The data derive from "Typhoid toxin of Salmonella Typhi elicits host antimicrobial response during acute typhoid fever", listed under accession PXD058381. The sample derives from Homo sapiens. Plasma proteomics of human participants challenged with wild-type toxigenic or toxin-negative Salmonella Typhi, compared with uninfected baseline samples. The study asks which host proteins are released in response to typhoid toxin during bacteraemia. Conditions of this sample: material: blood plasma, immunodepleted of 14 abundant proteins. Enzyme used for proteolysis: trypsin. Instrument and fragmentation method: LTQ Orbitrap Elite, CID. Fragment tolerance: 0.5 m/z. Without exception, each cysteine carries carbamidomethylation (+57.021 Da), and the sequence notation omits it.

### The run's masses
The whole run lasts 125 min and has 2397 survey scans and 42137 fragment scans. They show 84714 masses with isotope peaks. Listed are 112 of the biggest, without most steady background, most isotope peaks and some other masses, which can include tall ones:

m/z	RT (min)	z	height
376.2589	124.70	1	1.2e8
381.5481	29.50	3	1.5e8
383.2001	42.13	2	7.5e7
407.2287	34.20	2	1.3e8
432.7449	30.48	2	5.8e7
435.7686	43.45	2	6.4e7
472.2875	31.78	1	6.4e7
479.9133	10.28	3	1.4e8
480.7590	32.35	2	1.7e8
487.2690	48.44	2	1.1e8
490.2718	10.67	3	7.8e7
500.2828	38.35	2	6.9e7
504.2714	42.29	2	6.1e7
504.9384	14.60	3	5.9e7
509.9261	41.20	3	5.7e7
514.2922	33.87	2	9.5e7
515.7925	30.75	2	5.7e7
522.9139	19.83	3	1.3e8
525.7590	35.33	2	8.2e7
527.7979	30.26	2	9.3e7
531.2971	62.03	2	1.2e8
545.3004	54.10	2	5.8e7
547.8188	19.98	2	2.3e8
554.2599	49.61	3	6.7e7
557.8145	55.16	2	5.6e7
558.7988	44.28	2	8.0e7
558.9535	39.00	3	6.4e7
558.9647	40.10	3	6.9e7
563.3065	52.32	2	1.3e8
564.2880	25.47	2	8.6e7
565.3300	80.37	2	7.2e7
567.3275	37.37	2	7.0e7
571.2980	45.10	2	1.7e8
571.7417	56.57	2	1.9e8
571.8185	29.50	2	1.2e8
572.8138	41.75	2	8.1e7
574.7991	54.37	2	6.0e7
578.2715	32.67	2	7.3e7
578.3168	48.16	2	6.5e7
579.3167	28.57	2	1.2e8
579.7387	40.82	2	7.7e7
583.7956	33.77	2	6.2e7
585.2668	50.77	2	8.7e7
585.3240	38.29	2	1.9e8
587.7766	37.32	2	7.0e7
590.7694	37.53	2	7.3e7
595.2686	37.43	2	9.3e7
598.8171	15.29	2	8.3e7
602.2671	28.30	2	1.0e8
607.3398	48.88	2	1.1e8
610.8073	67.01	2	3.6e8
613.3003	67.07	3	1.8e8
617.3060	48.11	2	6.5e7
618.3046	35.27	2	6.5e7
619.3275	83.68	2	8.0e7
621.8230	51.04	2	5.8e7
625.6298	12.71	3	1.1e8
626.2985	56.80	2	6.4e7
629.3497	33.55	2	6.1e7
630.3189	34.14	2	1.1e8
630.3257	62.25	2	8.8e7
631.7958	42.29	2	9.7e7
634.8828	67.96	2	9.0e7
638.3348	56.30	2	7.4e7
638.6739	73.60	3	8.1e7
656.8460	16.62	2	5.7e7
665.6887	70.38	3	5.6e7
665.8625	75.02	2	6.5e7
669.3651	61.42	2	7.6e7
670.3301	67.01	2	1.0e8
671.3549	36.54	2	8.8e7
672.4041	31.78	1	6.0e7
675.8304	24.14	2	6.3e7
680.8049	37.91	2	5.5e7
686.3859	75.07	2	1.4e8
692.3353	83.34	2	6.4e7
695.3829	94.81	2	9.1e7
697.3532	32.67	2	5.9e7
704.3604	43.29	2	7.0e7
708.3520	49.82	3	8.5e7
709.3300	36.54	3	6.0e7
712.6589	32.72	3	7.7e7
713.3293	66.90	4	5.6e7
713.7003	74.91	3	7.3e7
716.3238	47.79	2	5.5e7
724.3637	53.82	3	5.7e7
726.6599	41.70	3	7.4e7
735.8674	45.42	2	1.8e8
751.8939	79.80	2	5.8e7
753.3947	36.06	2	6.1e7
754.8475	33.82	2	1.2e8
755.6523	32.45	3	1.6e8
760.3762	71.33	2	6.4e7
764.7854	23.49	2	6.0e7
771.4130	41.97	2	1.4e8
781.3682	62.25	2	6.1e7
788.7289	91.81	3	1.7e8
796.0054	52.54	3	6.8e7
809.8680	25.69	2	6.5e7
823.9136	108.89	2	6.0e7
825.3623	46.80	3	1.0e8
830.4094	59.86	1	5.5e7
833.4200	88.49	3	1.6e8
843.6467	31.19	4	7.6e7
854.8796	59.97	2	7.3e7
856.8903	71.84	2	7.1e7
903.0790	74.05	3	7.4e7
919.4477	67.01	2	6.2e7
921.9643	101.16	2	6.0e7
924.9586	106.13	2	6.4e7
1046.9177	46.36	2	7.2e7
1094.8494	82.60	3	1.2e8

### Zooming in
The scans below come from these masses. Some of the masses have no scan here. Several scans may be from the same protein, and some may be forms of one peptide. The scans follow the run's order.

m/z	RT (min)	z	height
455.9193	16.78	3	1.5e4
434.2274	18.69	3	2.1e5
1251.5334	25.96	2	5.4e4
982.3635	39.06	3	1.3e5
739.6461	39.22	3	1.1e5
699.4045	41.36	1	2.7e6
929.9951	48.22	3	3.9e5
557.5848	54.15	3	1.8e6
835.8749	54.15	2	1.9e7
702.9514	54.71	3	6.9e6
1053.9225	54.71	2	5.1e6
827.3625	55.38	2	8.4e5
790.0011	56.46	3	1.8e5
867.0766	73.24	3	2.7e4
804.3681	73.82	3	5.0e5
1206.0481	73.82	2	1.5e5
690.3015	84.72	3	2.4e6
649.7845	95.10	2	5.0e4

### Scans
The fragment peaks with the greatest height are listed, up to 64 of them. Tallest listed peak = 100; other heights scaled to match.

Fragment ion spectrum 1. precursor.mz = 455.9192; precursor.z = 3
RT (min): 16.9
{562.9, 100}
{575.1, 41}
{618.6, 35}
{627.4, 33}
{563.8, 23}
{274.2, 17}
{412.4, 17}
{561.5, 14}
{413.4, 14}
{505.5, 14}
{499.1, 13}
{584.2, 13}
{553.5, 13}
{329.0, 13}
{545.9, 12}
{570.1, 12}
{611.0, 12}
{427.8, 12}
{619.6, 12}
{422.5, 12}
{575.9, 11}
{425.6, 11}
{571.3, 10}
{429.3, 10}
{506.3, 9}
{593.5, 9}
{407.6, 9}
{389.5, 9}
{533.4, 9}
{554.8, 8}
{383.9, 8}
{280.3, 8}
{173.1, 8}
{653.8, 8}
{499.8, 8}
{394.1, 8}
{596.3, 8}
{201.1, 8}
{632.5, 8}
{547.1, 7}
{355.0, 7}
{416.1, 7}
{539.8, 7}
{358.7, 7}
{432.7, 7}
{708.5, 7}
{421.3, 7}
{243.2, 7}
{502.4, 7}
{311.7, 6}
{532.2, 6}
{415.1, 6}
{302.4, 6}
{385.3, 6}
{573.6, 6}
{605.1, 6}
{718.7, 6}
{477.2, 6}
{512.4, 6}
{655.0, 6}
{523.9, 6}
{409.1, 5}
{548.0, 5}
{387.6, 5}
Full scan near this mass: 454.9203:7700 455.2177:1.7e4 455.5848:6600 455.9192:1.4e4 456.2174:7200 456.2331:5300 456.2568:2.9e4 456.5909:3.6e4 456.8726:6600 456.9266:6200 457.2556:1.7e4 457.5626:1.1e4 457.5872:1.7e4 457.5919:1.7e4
What each peak is: 562.9 (y12^2); 329.0 (b4); 499.1 (b6 +VA); 570.1 (b7 +A)
Rank 1: GSPSVAASSPPAIPK (95%)

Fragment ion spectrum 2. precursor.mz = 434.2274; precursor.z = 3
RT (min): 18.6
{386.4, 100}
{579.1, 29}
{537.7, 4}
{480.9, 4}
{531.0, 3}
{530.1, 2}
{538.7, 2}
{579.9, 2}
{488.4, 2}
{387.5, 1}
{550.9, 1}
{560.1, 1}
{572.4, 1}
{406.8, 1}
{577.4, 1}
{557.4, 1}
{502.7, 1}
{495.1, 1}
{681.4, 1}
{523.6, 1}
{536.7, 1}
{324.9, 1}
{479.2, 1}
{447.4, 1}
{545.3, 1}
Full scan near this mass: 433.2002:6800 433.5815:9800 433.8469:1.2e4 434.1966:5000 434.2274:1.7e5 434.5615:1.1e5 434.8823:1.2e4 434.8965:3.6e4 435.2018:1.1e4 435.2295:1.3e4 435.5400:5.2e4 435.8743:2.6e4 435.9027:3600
What each peak is: nothing assigned
Rank 1: no confident match

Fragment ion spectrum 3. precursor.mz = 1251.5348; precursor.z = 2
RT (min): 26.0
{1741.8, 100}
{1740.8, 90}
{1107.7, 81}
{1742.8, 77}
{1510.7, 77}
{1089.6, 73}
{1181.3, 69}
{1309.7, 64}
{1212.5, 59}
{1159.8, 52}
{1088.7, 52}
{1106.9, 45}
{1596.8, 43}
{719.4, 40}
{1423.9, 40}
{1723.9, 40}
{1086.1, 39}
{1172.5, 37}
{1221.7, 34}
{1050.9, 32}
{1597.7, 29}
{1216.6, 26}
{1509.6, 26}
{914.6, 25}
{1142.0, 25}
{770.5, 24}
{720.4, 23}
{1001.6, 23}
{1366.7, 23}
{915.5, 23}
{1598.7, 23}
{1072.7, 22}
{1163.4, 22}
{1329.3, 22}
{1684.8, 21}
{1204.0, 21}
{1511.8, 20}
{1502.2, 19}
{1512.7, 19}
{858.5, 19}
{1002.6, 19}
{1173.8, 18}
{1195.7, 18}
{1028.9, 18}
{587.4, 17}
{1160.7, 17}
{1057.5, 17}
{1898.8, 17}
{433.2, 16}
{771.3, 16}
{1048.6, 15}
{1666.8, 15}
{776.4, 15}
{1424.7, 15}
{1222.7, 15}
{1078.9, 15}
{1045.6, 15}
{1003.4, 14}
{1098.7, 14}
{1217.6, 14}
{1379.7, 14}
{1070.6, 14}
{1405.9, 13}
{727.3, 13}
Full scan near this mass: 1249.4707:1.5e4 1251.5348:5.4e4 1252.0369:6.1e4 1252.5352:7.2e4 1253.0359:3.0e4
What each peak is: nothing assigned
Rank 1: unknown

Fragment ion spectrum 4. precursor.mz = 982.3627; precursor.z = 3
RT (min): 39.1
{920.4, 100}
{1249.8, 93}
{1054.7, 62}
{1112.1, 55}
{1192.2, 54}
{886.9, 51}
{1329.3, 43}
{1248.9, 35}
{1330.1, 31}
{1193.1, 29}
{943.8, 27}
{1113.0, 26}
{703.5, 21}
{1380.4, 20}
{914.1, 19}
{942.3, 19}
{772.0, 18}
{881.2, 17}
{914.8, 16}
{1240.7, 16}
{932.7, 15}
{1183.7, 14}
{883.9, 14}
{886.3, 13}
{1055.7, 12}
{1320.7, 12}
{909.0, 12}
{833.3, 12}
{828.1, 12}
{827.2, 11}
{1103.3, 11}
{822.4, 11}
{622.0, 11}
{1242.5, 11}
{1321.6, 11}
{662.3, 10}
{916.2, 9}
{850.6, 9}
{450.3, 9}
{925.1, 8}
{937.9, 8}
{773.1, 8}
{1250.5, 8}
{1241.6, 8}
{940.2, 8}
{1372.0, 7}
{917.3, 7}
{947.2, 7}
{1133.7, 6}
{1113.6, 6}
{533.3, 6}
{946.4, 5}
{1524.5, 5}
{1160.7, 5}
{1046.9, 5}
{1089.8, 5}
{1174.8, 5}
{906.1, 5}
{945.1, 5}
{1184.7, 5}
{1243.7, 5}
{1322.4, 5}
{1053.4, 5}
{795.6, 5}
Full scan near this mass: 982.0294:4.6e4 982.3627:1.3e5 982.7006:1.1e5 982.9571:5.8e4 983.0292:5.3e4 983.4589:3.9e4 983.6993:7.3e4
What each peak is: 450.3 (y3 +FKR); 662.3 (y5 +PD); 822.4 (y6 +C); 1242.5 (y9 +MEC); 622.0 (y9^2); 772.0 (y11^2 +HY); 916.2 (y13^2 +CQ); 1054.7 (y15^2 +YN); 1112.1 (y16^2 +D); 1192.2 (y17^2 +C); 1248.9 (y18^2 +N); 833.3 (y18^3); 1329.3 (y19^2 +C); 920.4 (y20^3 +T); 943.8 (y21^3 +A); 703.5 (y10^2 or y15^3); 1243.7 (y9 isotope)
Rank 1: DATCNCDYNCQHYMECCPDFKR with an M+1 precursor (90%)

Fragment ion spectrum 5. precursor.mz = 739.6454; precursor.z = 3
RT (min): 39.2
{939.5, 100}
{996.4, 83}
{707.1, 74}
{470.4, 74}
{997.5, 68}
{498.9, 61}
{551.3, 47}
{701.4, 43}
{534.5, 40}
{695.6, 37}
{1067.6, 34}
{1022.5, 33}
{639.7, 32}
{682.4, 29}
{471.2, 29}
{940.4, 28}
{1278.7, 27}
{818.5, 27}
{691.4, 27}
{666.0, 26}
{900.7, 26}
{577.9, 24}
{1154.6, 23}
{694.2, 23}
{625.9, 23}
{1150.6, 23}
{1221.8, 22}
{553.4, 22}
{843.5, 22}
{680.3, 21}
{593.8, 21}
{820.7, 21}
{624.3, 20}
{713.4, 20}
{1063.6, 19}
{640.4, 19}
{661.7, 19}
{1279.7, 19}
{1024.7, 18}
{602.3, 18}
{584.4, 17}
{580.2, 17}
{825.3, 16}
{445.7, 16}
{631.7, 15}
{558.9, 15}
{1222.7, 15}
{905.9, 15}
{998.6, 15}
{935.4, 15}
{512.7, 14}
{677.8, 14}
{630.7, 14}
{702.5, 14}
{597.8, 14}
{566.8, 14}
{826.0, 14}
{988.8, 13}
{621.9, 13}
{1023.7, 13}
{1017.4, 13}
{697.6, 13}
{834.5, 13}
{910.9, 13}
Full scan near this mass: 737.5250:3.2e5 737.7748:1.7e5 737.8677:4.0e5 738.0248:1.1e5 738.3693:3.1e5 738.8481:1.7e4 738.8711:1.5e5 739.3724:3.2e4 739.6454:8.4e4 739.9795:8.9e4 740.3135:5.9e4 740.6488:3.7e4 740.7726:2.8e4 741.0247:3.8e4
What each peak is: 551.3 (y5); 682.4 (y6 +M); 939.5 (y8 +PC); 470.4 (y8^2); 996.4 (y9 +G); 498.9 (y9^2); 1067.6 (y10 +A); 534.5 (y10^2); 1154.6 (y11 +S); 577.9 (y11^2); 602.3 (b5); 843.5 (b7 +QL); 900.7 (b8 +G); 1063.6 (b9 +Y); 1150.6 (b10 +S); 1221.8 (b11 +A); 1278.7 (b12 +G); 639.7 (b12^2); 584.4 (b5-18); 713.4 (b6-17); 940.4 (y8 isotope); 1222.7 (b11 isotope); 1279.7 (b12 isotope)
Rank 1: KED[Dehydrated]SCQLGYSAGPCMGMTSR (25%); alternatively KEDS[Dehydrated]CQLGYSAGPCMGMTSR (10%); alternatively something unlisted (65%)
Same sequence; the site is what is uncertain.

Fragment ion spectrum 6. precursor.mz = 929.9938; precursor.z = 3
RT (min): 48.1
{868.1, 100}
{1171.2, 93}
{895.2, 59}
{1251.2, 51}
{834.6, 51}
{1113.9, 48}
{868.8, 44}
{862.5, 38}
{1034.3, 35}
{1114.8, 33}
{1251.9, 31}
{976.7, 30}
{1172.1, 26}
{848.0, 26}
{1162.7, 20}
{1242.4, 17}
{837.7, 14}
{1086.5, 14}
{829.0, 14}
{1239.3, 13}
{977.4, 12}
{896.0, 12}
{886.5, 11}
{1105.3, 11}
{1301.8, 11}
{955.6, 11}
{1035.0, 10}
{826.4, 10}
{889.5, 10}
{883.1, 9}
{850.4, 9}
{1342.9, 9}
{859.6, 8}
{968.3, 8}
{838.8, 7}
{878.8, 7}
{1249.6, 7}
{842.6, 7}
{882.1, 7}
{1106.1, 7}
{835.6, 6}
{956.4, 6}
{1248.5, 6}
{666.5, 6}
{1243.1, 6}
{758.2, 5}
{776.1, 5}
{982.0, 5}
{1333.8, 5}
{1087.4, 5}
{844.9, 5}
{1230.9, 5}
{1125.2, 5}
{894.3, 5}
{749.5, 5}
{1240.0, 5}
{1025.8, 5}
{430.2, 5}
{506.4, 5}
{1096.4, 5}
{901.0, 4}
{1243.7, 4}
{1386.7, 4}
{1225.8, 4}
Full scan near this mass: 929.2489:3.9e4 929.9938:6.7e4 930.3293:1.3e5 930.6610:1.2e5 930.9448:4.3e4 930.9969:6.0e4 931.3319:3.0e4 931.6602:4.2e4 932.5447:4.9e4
What each peak is: 506.4 (y4); 666.5 (y5 +C); 826.4 (y6 +C); 955.6 (y7 +E); 1086.5 (y8 +M); 1249.6 (y9 +Y); 1386.7 (y10 +H); 758.2 (y11^2 +Q); 895.2 (y13^2 +NC); 976.7 (y14^2 +Y); 1034.3 (y15^2 +D); 1113.9 (y16^2 +C); 1171.2 (y17^2 +N); 1251.2 (y18^2 +C); 834.6 (y18^3); 1301.8 (y19^2 +T); 868.1 (y19^3); 982.0 (b15^2); 1105.3 (y16-18^2); 1242.4 (y18-18^2); 430.2 (b4-18); 1239.3 (b19-18^2); 829.0 (y12-18^2 or y18-17^3); 956.4 (y7 isotope); 1087.4 (y8 isotope)
Rank 1: DATCNCDYNCQHYMECCPDFK (99%)

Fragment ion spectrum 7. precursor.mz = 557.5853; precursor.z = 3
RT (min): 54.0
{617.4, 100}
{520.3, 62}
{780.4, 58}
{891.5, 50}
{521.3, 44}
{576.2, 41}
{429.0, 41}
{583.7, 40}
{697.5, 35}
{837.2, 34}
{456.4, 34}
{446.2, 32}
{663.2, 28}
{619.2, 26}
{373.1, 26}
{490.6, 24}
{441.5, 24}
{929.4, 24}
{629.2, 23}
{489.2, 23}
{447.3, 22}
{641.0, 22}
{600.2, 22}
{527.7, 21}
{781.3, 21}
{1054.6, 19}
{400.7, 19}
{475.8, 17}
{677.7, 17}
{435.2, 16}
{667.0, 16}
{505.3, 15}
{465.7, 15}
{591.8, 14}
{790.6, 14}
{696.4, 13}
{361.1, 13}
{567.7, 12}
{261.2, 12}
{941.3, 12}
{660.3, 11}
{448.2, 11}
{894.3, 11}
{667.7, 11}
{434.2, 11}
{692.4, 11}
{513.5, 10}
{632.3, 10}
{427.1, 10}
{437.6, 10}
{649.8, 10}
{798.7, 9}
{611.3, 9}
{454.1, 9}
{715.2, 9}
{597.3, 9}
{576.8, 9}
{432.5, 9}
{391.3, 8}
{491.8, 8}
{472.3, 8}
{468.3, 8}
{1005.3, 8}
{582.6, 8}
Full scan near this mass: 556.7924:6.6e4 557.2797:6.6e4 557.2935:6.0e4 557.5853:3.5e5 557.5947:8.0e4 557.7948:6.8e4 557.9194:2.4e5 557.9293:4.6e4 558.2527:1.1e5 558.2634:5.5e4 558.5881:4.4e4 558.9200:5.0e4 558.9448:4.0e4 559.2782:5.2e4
What each peak is: 261.2 (y2 +NK); 489.2 (y5 +GNG); 891.5 (y9); 446.2 (y9^2); 576.2 (y11^2 +PY); 649.8 (y12^2 +F); 520.3 (b4); 780.4 (b6 +PY); 894.3 (b8 +GG); 591.8 (b10^2 +CQ); 472.3 (y5-17); 582.6 (b10-18^2); 527.7 (y10^2 or b9^2); 617.4 (y6 or b5); 1054.6 (y10 or b9); 781.3 (b6 isotope)
Rank 1: CVLFPYGGCQGNGNK (99%)

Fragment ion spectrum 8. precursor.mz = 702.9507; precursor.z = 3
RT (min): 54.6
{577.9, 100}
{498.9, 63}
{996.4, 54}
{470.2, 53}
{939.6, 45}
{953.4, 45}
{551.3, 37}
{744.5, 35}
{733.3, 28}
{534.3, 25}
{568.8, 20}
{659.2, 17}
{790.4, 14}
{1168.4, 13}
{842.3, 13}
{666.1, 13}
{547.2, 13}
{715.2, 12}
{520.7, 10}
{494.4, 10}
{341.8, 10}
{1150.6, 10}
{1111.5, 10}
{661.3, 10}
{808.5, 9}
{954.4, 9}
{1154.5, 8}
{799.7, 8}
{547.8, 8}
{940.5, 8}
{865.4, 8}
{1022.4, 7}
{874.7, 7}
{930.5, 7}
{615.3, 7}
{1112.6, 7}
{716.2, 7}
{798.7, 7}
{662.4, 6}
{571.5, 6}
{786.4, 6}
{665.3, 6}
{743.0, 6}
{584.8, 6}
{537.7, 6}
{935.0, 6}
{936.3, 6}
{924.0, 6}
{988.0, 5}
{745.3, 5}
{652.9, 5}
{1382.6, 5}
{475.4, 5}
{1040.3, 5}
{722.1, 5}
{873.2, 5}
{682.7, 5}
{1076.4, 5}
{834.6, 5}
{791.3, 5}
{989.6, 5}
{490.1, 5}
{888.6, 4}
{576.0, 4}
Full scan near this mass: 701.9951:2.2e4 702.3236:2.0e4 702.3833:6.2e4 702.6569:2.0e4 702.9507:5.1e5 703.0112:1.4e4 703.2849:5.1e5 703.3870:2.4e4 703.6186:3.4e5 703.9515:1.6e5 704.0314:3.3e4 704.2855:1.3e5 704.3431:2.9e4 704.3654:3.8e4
What each peak is: 494.4 (y4); 551.3 (y5 +G); 341.8 (y6^2 +M); 842.3 (y7 +C); 939.6 (y8 +P); 470.2 (y8^2); 996.4 (y9 +G); 498.9 (y9^2); 1154.5 (y11 +SA); 577.9 (y11^2); 659.2 (y12^2 +Y); 744.5 (y14^2 +LG); 808.5 (y15^2 +Q); 888.6 (y16^2 +C); 989.6 (y18^2 +DS); 733.3 (b6); 790.4 (b7 +G); 953.4 (b8 +Y); 520.7 (b9^2 +S); 1111.5 (b10 +A); 1168.4 (b11 +G); 584.8 (b11^2); 665.3 (y6-17); 568.8 (y11-18^2); 715.2 (b6-18); 936.3 (b8-17); 547.2 (b10-18^2); 534.3 (y10^2 or y5-17); 791.3 (b7 isotope); 940.5 (y8 isotope); 954.4 (b8 isotope); 1112.6 (b10 isotope)
Rank 1: EDSCQLGYSAGPCMGMTSR (99%)

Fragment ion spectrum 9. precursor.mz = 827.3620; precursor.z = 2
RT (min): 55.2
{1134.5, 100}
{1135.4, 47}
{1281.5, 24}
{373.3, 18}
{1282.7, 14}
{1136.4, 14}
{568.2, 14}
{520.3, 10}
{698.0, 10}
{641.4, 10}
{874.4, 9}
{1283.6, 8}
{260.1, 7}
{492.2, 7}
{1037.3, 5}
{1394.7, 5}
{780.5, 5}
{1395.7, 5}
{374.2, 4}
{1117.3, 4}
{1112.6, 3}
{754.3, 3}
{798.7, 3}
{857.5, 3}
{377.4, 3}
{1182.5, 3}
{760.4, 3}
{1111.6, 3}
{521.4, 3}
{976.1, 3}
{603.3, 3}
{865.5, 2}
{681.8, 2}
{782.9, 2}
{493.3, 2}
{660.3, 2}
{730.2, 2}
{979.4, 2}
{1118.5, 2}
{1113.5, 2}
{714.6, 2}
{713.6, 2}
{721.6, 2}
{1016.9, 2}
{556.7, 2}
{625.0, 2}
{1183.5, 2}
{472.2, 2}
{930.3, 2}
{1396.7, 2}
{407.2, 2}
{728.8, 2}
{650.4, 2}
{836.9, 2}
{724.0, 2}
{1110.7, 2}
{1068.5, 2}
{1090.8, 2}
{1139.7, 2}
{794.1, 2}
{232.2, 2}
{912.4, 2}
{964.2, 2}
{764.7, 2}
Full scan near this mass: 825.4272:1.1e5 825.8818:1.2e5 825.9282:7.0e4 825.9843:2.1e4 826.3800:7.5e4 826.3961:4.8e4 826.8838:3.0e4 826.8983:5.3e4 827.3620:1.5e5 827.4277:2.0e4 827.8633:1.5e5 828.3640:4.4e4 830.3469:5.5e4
What each peak is: 472.2 (y5); 760.4 (y7 +CQ); 874.4 (y9 +GG); 1134.5 (y11 +PY); 568.2 (y11^2); 1281.5 (y12 +F); 641.4 (y12^2); 1394.7 (y13 +L); 698.0 (y13^2); 260.1 (b2 +CV); 373.3 (b3 +L); 520.3 (b4 +F); 780.5 (b6 +PY); 1182.5 (b10); 232.2 (a2); 492.2 (a4); 374.2 (b3 isotope); 521.4 (b4 isotope); 1135.4 (y11 isotope); 1183.5 (b10 isotope); 1282.7 (y12 isotope); 1395.7 (y13 isotope)
Rank 1: CVLFPYGGCQGNGN[Ammonia-loss]K (35%); alternatively CVLFPYGGCQGN[Ammonia-loss]GNK (35%); alternatively something unlisted (30%)
Same sequence; the site is what is uncertain.

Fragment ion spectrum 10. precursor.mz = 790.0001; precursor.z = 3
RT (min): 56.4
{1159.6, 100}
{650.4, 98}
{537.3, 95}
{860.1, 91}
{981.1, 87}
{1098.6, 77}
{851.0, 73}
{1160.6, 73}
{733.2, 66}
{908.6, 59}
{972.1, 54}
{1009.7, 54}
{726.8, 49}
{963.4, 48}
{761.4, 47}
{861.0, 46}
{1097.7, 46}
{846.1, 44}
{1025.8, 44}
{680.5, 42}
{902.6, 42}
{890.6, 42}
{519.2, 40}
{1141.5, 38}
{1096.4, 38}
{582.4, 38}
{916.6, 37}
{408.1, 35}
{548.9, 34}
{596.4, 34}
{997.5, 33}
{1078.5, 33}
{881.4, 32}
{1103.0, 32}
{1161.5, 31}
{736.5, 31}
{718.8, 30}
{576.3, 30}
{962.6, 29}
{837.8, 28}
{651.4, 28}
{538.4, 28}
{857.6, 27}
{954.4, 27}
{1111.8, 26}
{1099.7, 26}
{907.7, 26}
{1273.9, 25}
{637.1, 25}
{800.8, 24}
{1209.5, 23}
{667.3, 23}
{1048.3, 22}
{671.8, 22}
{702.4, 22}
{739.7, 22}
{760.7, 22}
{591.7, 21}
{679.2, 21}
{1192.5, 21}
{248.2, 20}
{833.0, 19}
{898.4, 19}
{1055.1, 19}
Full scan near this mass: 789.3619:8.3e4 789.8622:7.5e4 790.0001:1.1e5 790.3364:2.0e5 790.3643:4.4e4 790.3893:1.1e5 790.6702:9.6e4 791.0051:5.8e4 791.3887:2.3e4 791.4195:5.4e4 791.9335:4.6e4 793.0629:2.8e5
What each peak is: 248.2 (y2 +TK); 408.1 (y3 +C); 650.4 (y5 +IE); 908.6 (y7 +EE); 1159.6 (y10 +D[Dehydrated]GP); 637.1 (y11^2 +L); 680.5 (y12^2 +S); 1098.6 (y19^2); 1096.4 (b10); 548.9 (b10^2); 1209.5 (b11 +L); 860.1 (b16^2); 981.1 (b18^2 +IE); 1111.8 (b20^2 +CT); 537.3 (y4 or b5); 907.7 (b17-18^2 or y16-18^2); 916.6 (y16^2 or b17^2); 651.4 (y5 isotope); 1160.6 (y10 isotope)
Rank 1: ATFGCHDGYSLD[Dehydrated]GPEEIECTK (45%); alternatively ATFGCHDGYSLDGPEE[Dehydrated]IECTK (35%); alternatively ATFGCHDGYSLDGPE[Dehydrated]EIECTK (10%); alternatively something unlisted (10%)
Same sequence; the site is what is uncertain.

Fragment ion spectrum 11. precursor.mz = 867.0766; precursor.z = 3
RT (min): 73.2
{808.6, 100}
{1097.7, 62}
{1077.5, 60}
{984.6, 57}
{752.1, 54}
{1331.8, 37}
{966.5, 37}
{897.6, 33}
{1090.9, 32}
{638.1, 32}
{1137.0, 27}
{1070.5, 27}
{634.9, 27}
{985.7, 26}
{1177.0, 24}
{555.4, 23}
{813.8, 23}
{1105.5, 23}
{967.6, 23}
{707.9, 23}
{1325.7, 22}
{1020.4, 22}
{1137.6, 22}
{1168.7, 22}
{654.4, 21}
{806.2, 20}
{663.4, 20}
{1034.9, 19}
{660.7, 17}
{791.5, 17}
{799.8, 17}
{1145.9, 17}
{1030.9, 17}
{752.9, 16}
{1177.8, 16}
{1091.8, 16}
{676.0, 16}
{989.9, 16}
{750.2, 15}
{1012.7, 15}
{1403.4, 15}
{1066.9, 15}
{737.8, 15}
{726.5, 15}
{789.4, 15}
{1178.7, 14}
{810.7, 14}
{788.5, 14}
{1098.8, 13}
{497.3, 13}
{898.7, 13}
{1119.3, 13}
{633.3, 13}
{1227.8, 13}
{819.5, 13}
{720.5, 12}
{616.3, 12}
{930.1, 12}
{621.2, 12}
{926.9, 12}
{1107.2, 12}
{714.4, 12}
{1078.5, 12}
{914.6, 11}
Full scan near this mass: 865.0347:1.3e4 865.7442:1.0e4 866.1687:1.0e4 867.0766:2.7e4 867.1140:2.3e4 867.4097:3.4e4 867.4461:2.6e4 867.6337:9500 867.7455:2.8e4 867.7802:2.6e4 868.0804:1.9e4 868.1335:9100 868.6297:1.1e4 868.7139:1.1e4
What each peak is: 621.2 (y6); 1077.5 (y10); 1325.7 (y12 +FT); 663.4 (y12^2); 930.1 (y17^2); 555.4 (b5); 1012.7 (b10); 638.1 (b12^2 +YV); 810.7 (b15^2 +FTP); 989.9 (b18^2 +N[Deamidated]MI); 1105.5 (b20^2 +CA); 1078.5 (y10 isotope)
Rank 1: VEKPTADAEAYVFTPN[Deamidated]MICAGGEK (75%); alternatively something unlisted (25%)

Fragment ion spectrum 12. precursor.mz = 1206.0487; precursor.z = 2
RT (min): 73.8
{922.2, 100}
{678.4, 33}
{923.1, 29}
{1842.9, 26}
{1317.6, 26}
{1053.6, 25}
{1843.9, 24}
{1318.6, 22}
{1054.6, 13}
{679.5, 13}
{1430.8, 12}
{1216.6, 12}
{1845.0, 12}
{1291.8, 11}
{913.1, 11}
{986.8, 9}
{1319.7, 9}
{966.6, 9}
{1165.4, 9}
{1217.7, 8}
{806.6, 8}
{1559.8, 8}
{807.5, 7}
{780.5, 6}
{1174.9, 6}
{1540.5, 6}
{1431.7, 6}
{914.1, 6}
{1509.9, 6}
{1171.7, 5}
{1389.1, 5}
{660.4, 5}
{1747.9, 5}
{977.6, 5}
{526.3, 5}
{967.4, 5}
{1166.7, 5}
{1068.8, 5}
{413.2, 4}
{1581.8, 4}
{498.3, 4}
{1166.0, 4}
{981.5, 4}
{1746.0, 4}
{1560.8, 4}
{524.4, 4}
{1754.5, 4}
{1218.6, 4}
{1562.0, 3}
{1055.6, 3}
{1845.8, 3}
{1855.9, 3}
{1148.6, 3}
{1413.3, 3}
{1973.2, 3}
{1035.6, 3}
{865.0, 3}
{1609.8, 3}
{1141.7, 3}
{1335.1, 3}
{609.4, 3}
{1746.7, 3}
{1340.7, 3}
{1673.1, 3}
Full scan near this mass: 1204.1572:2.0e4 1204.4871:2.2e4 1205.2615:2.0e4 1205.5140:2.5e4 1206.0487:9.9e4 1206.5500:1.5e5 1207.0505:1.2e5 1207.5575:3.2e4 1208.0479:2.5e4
What each peak is: 524.4 (y4); 678.4 (y6 +PG); 806.6 (y7 +K); 966.6 (y8 +C); 1053.6 (y9 +S); 1216.6 (y10 +Y); 1317.6 (y11 +T); 1430.8 (y12 +I); 1559.8 (y13 +E); 780.5 (y13^2); 1746.0 (y15 +GE); 1842.9 (y16 +P); 922.2 (y16^2); 986.8 (y17^2 +E); 1141.7 (y19^2 +FY); 981.5 (b8); 660.4 (y6-18); 1035.6 (y9-18); 913.1 (y16-18^2); 977.6 (y17-18^2); 1340.7 (b11-18); 679.5 (y6 isotope); 967.4 (y8 isotope); 1054.6 (y9 isotope); 1217.7 (y10 isotope); 1318.6 (y11 isotope); 1431.7 (y12 isotope); 1560.8 (y13 isotope); 1843.9 (y16 isotope)
Rank 1: [Formyl]-TFYEPGEEITYSCKPGYVSR (85%); alternatively something unlisted (15%)

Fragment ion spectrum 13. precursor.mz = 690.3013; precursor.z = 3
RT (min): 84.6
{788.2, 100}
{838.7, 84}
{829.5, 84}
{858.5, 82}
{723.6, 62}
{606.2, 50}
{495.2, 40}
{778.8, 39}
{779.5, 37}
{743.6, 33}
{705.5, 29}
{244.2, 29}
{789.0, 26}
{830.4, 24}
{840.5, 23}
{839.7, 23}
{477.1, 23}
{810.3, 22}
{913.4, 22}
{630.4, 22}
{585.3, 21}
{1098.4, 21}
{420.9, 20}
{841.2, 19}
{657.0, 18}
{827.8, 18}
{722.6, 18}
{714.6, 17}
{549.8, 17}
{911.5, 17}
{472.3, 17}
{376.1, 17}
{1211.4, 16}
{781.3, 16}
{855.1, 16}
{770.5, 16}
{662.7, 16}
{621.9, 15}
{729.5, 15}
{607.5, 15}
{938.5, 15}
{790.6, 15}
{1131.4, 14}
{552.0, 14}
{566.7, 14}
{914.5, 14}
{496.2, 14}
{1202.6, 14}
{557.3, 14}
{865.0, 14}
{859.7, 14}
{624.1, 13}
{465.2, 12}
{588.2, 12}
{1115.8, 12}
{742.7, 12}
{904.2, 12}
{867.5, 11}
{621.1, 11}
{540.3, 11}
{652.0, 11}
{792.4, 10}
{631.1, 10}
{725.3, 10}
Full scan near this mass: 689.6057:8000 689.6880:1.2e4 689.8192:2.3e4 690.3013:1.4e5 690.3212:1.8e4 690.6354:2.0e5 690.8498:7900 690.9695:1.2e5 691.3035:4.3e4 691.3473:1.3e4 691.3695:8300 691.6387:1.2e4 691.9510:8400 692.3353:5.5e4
What each peak is: nothing assigned
Rank 1: not identified

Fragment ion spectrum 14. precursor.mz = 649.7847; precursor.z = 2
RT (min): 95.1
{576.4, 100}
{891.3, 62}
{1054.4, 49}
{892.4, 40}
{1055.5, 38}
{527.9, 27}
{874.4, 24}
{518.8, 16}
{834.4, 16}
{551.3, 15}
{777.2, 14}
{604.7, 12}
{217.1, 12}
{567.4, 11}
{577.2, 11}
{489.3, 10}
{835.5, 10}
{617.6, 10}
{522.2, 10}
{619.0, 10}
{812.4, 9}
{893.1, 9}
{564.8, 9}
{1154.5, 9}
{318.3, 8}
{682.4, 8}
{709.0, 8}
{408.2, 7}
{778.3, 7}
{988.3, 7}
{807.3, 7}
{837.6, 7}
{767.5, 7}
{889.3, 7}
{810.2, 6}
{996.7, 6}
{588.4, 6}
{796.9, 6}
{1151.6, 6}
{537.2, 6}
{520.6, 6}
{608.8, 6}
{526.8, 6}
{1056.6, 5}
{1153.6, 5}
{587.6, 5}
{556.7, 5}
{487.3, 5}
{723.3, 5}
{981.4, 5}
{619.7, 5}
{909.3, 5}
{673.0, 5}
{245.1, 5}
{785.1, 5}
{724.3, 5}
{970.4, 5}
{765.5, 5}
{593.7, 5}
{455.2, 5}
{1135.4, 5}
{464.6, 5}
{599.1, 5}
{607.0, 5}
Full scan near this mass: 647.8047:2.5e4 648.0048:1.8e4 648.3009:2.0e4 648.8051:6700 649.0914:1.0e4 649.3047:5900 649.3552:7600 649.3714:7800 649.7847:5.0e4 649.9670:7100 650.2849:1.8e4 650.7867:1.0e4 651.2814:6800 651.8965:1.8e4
Compared with scan 7, this peptide measures about 372.18 Da lighter. Shared peaks include that scan's y5, y9 and y11^2. Moved by the same mass: scan 7's b6 to 408.2 (b3 here), b8 to 522.2 (b5 here).
What each peak is: 318.3 (y3 +GNK); 489.3 (y5 +GN); 777.2 (y7 +CQ); 834.4 (y8 +G); 891.3 (y9 +G); 1054.4 (y10 +Y); 527.9 (y10^2); 1151.6 (y11 +P); 576.4 (y11^2); 245.1 (b2 +FP); 408.2 (b3 +Y); 522.2 (b5 +GG); 682.4 (b6 +C); 810.2 (b7 +Q); 981.4 (b9 +GN); 874.4 (y9-17); 1135.4 (b11-17); 217.1 (a2); 778.3 (y7 isotope); 835.5 (y8 isotope); 892.4 (y9 isotope); 1055.5 (y10 isotope)
Rank 1: FPYGGCQGNGNK (99%)

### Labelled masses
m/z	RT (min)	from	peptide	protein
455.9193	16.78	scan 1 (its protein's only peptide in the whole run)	GSPSVAASSPPAIPK	ZNF592 (rests on one peptide)
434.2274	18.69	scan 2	unlabelled	-
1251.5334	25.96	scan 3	unlabelled	-
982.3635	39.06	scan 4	DATCNCDYNCQHYMECCPDFKR with an M+1 precursor	PRG4
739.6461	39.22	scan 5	KED[Dehydrated]SCQLGYSAGPCMGMTSR (only a guess)	AMBP, if the peptide is right
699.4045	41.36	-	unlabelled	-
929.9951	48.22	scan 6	DATCNCDYNCQHYMECCPDFK	PRG4
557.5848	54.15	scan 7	CVLFPYGGCQGNGNK	AMBP
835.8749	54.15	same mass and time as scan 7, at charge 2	CVLFPYGGCQGNGNK	AMBP
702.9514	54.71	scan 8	EDSCQLGYSAGPCMGMTSR	AMBP
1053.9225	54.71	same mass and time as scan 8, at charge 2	EDSCQLGYSAGPCMGMTSR	AMBP
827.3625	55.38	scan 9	CVLFPYGGCQGNGN[Ammonia-loss]K (only a guess)	AMBP, if the peptide is right
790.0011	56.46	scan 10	ATFGCHDGYSLD[Dehydrated]GPEEIECTK (site uncertain)	APOH
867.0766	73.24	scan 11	VEKPTADAEAYVFTPN[Deamidated]MICAGGEK (uncertain)	C1S, if the peptide is right
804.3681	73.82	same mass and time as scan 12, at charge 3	[Formyl]-TFYEPGEEITYSCKPGYVSR	APOH
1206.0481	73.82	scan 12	[Formyl]-TFYEPGEEITYSCKPGYVSR	APOH
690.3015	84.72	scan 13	unlabelled	-
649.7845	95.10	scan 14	FPYGGCQGNGNK	AMBP

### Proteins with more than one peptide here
- Scans 4 and 6: 2 peptides of Proteoglycan 4 (PRG4, Q92954). These scans cover residues 41-62 of its 1404 residues.
- Scans 7, 8 and 14: 3 peptides of Protein AMBP (AMBP, P02760). These scans cover residues 228-246 and 312-326 of its 352 residues. Scans 5 and 9 may belong here too.
- Scans 10 and 12: 2 peptides of Beta-2-glycoprotein 1 (APOH, P02749). These scans cover residues 39-58 and 230-250 of its 345 residues.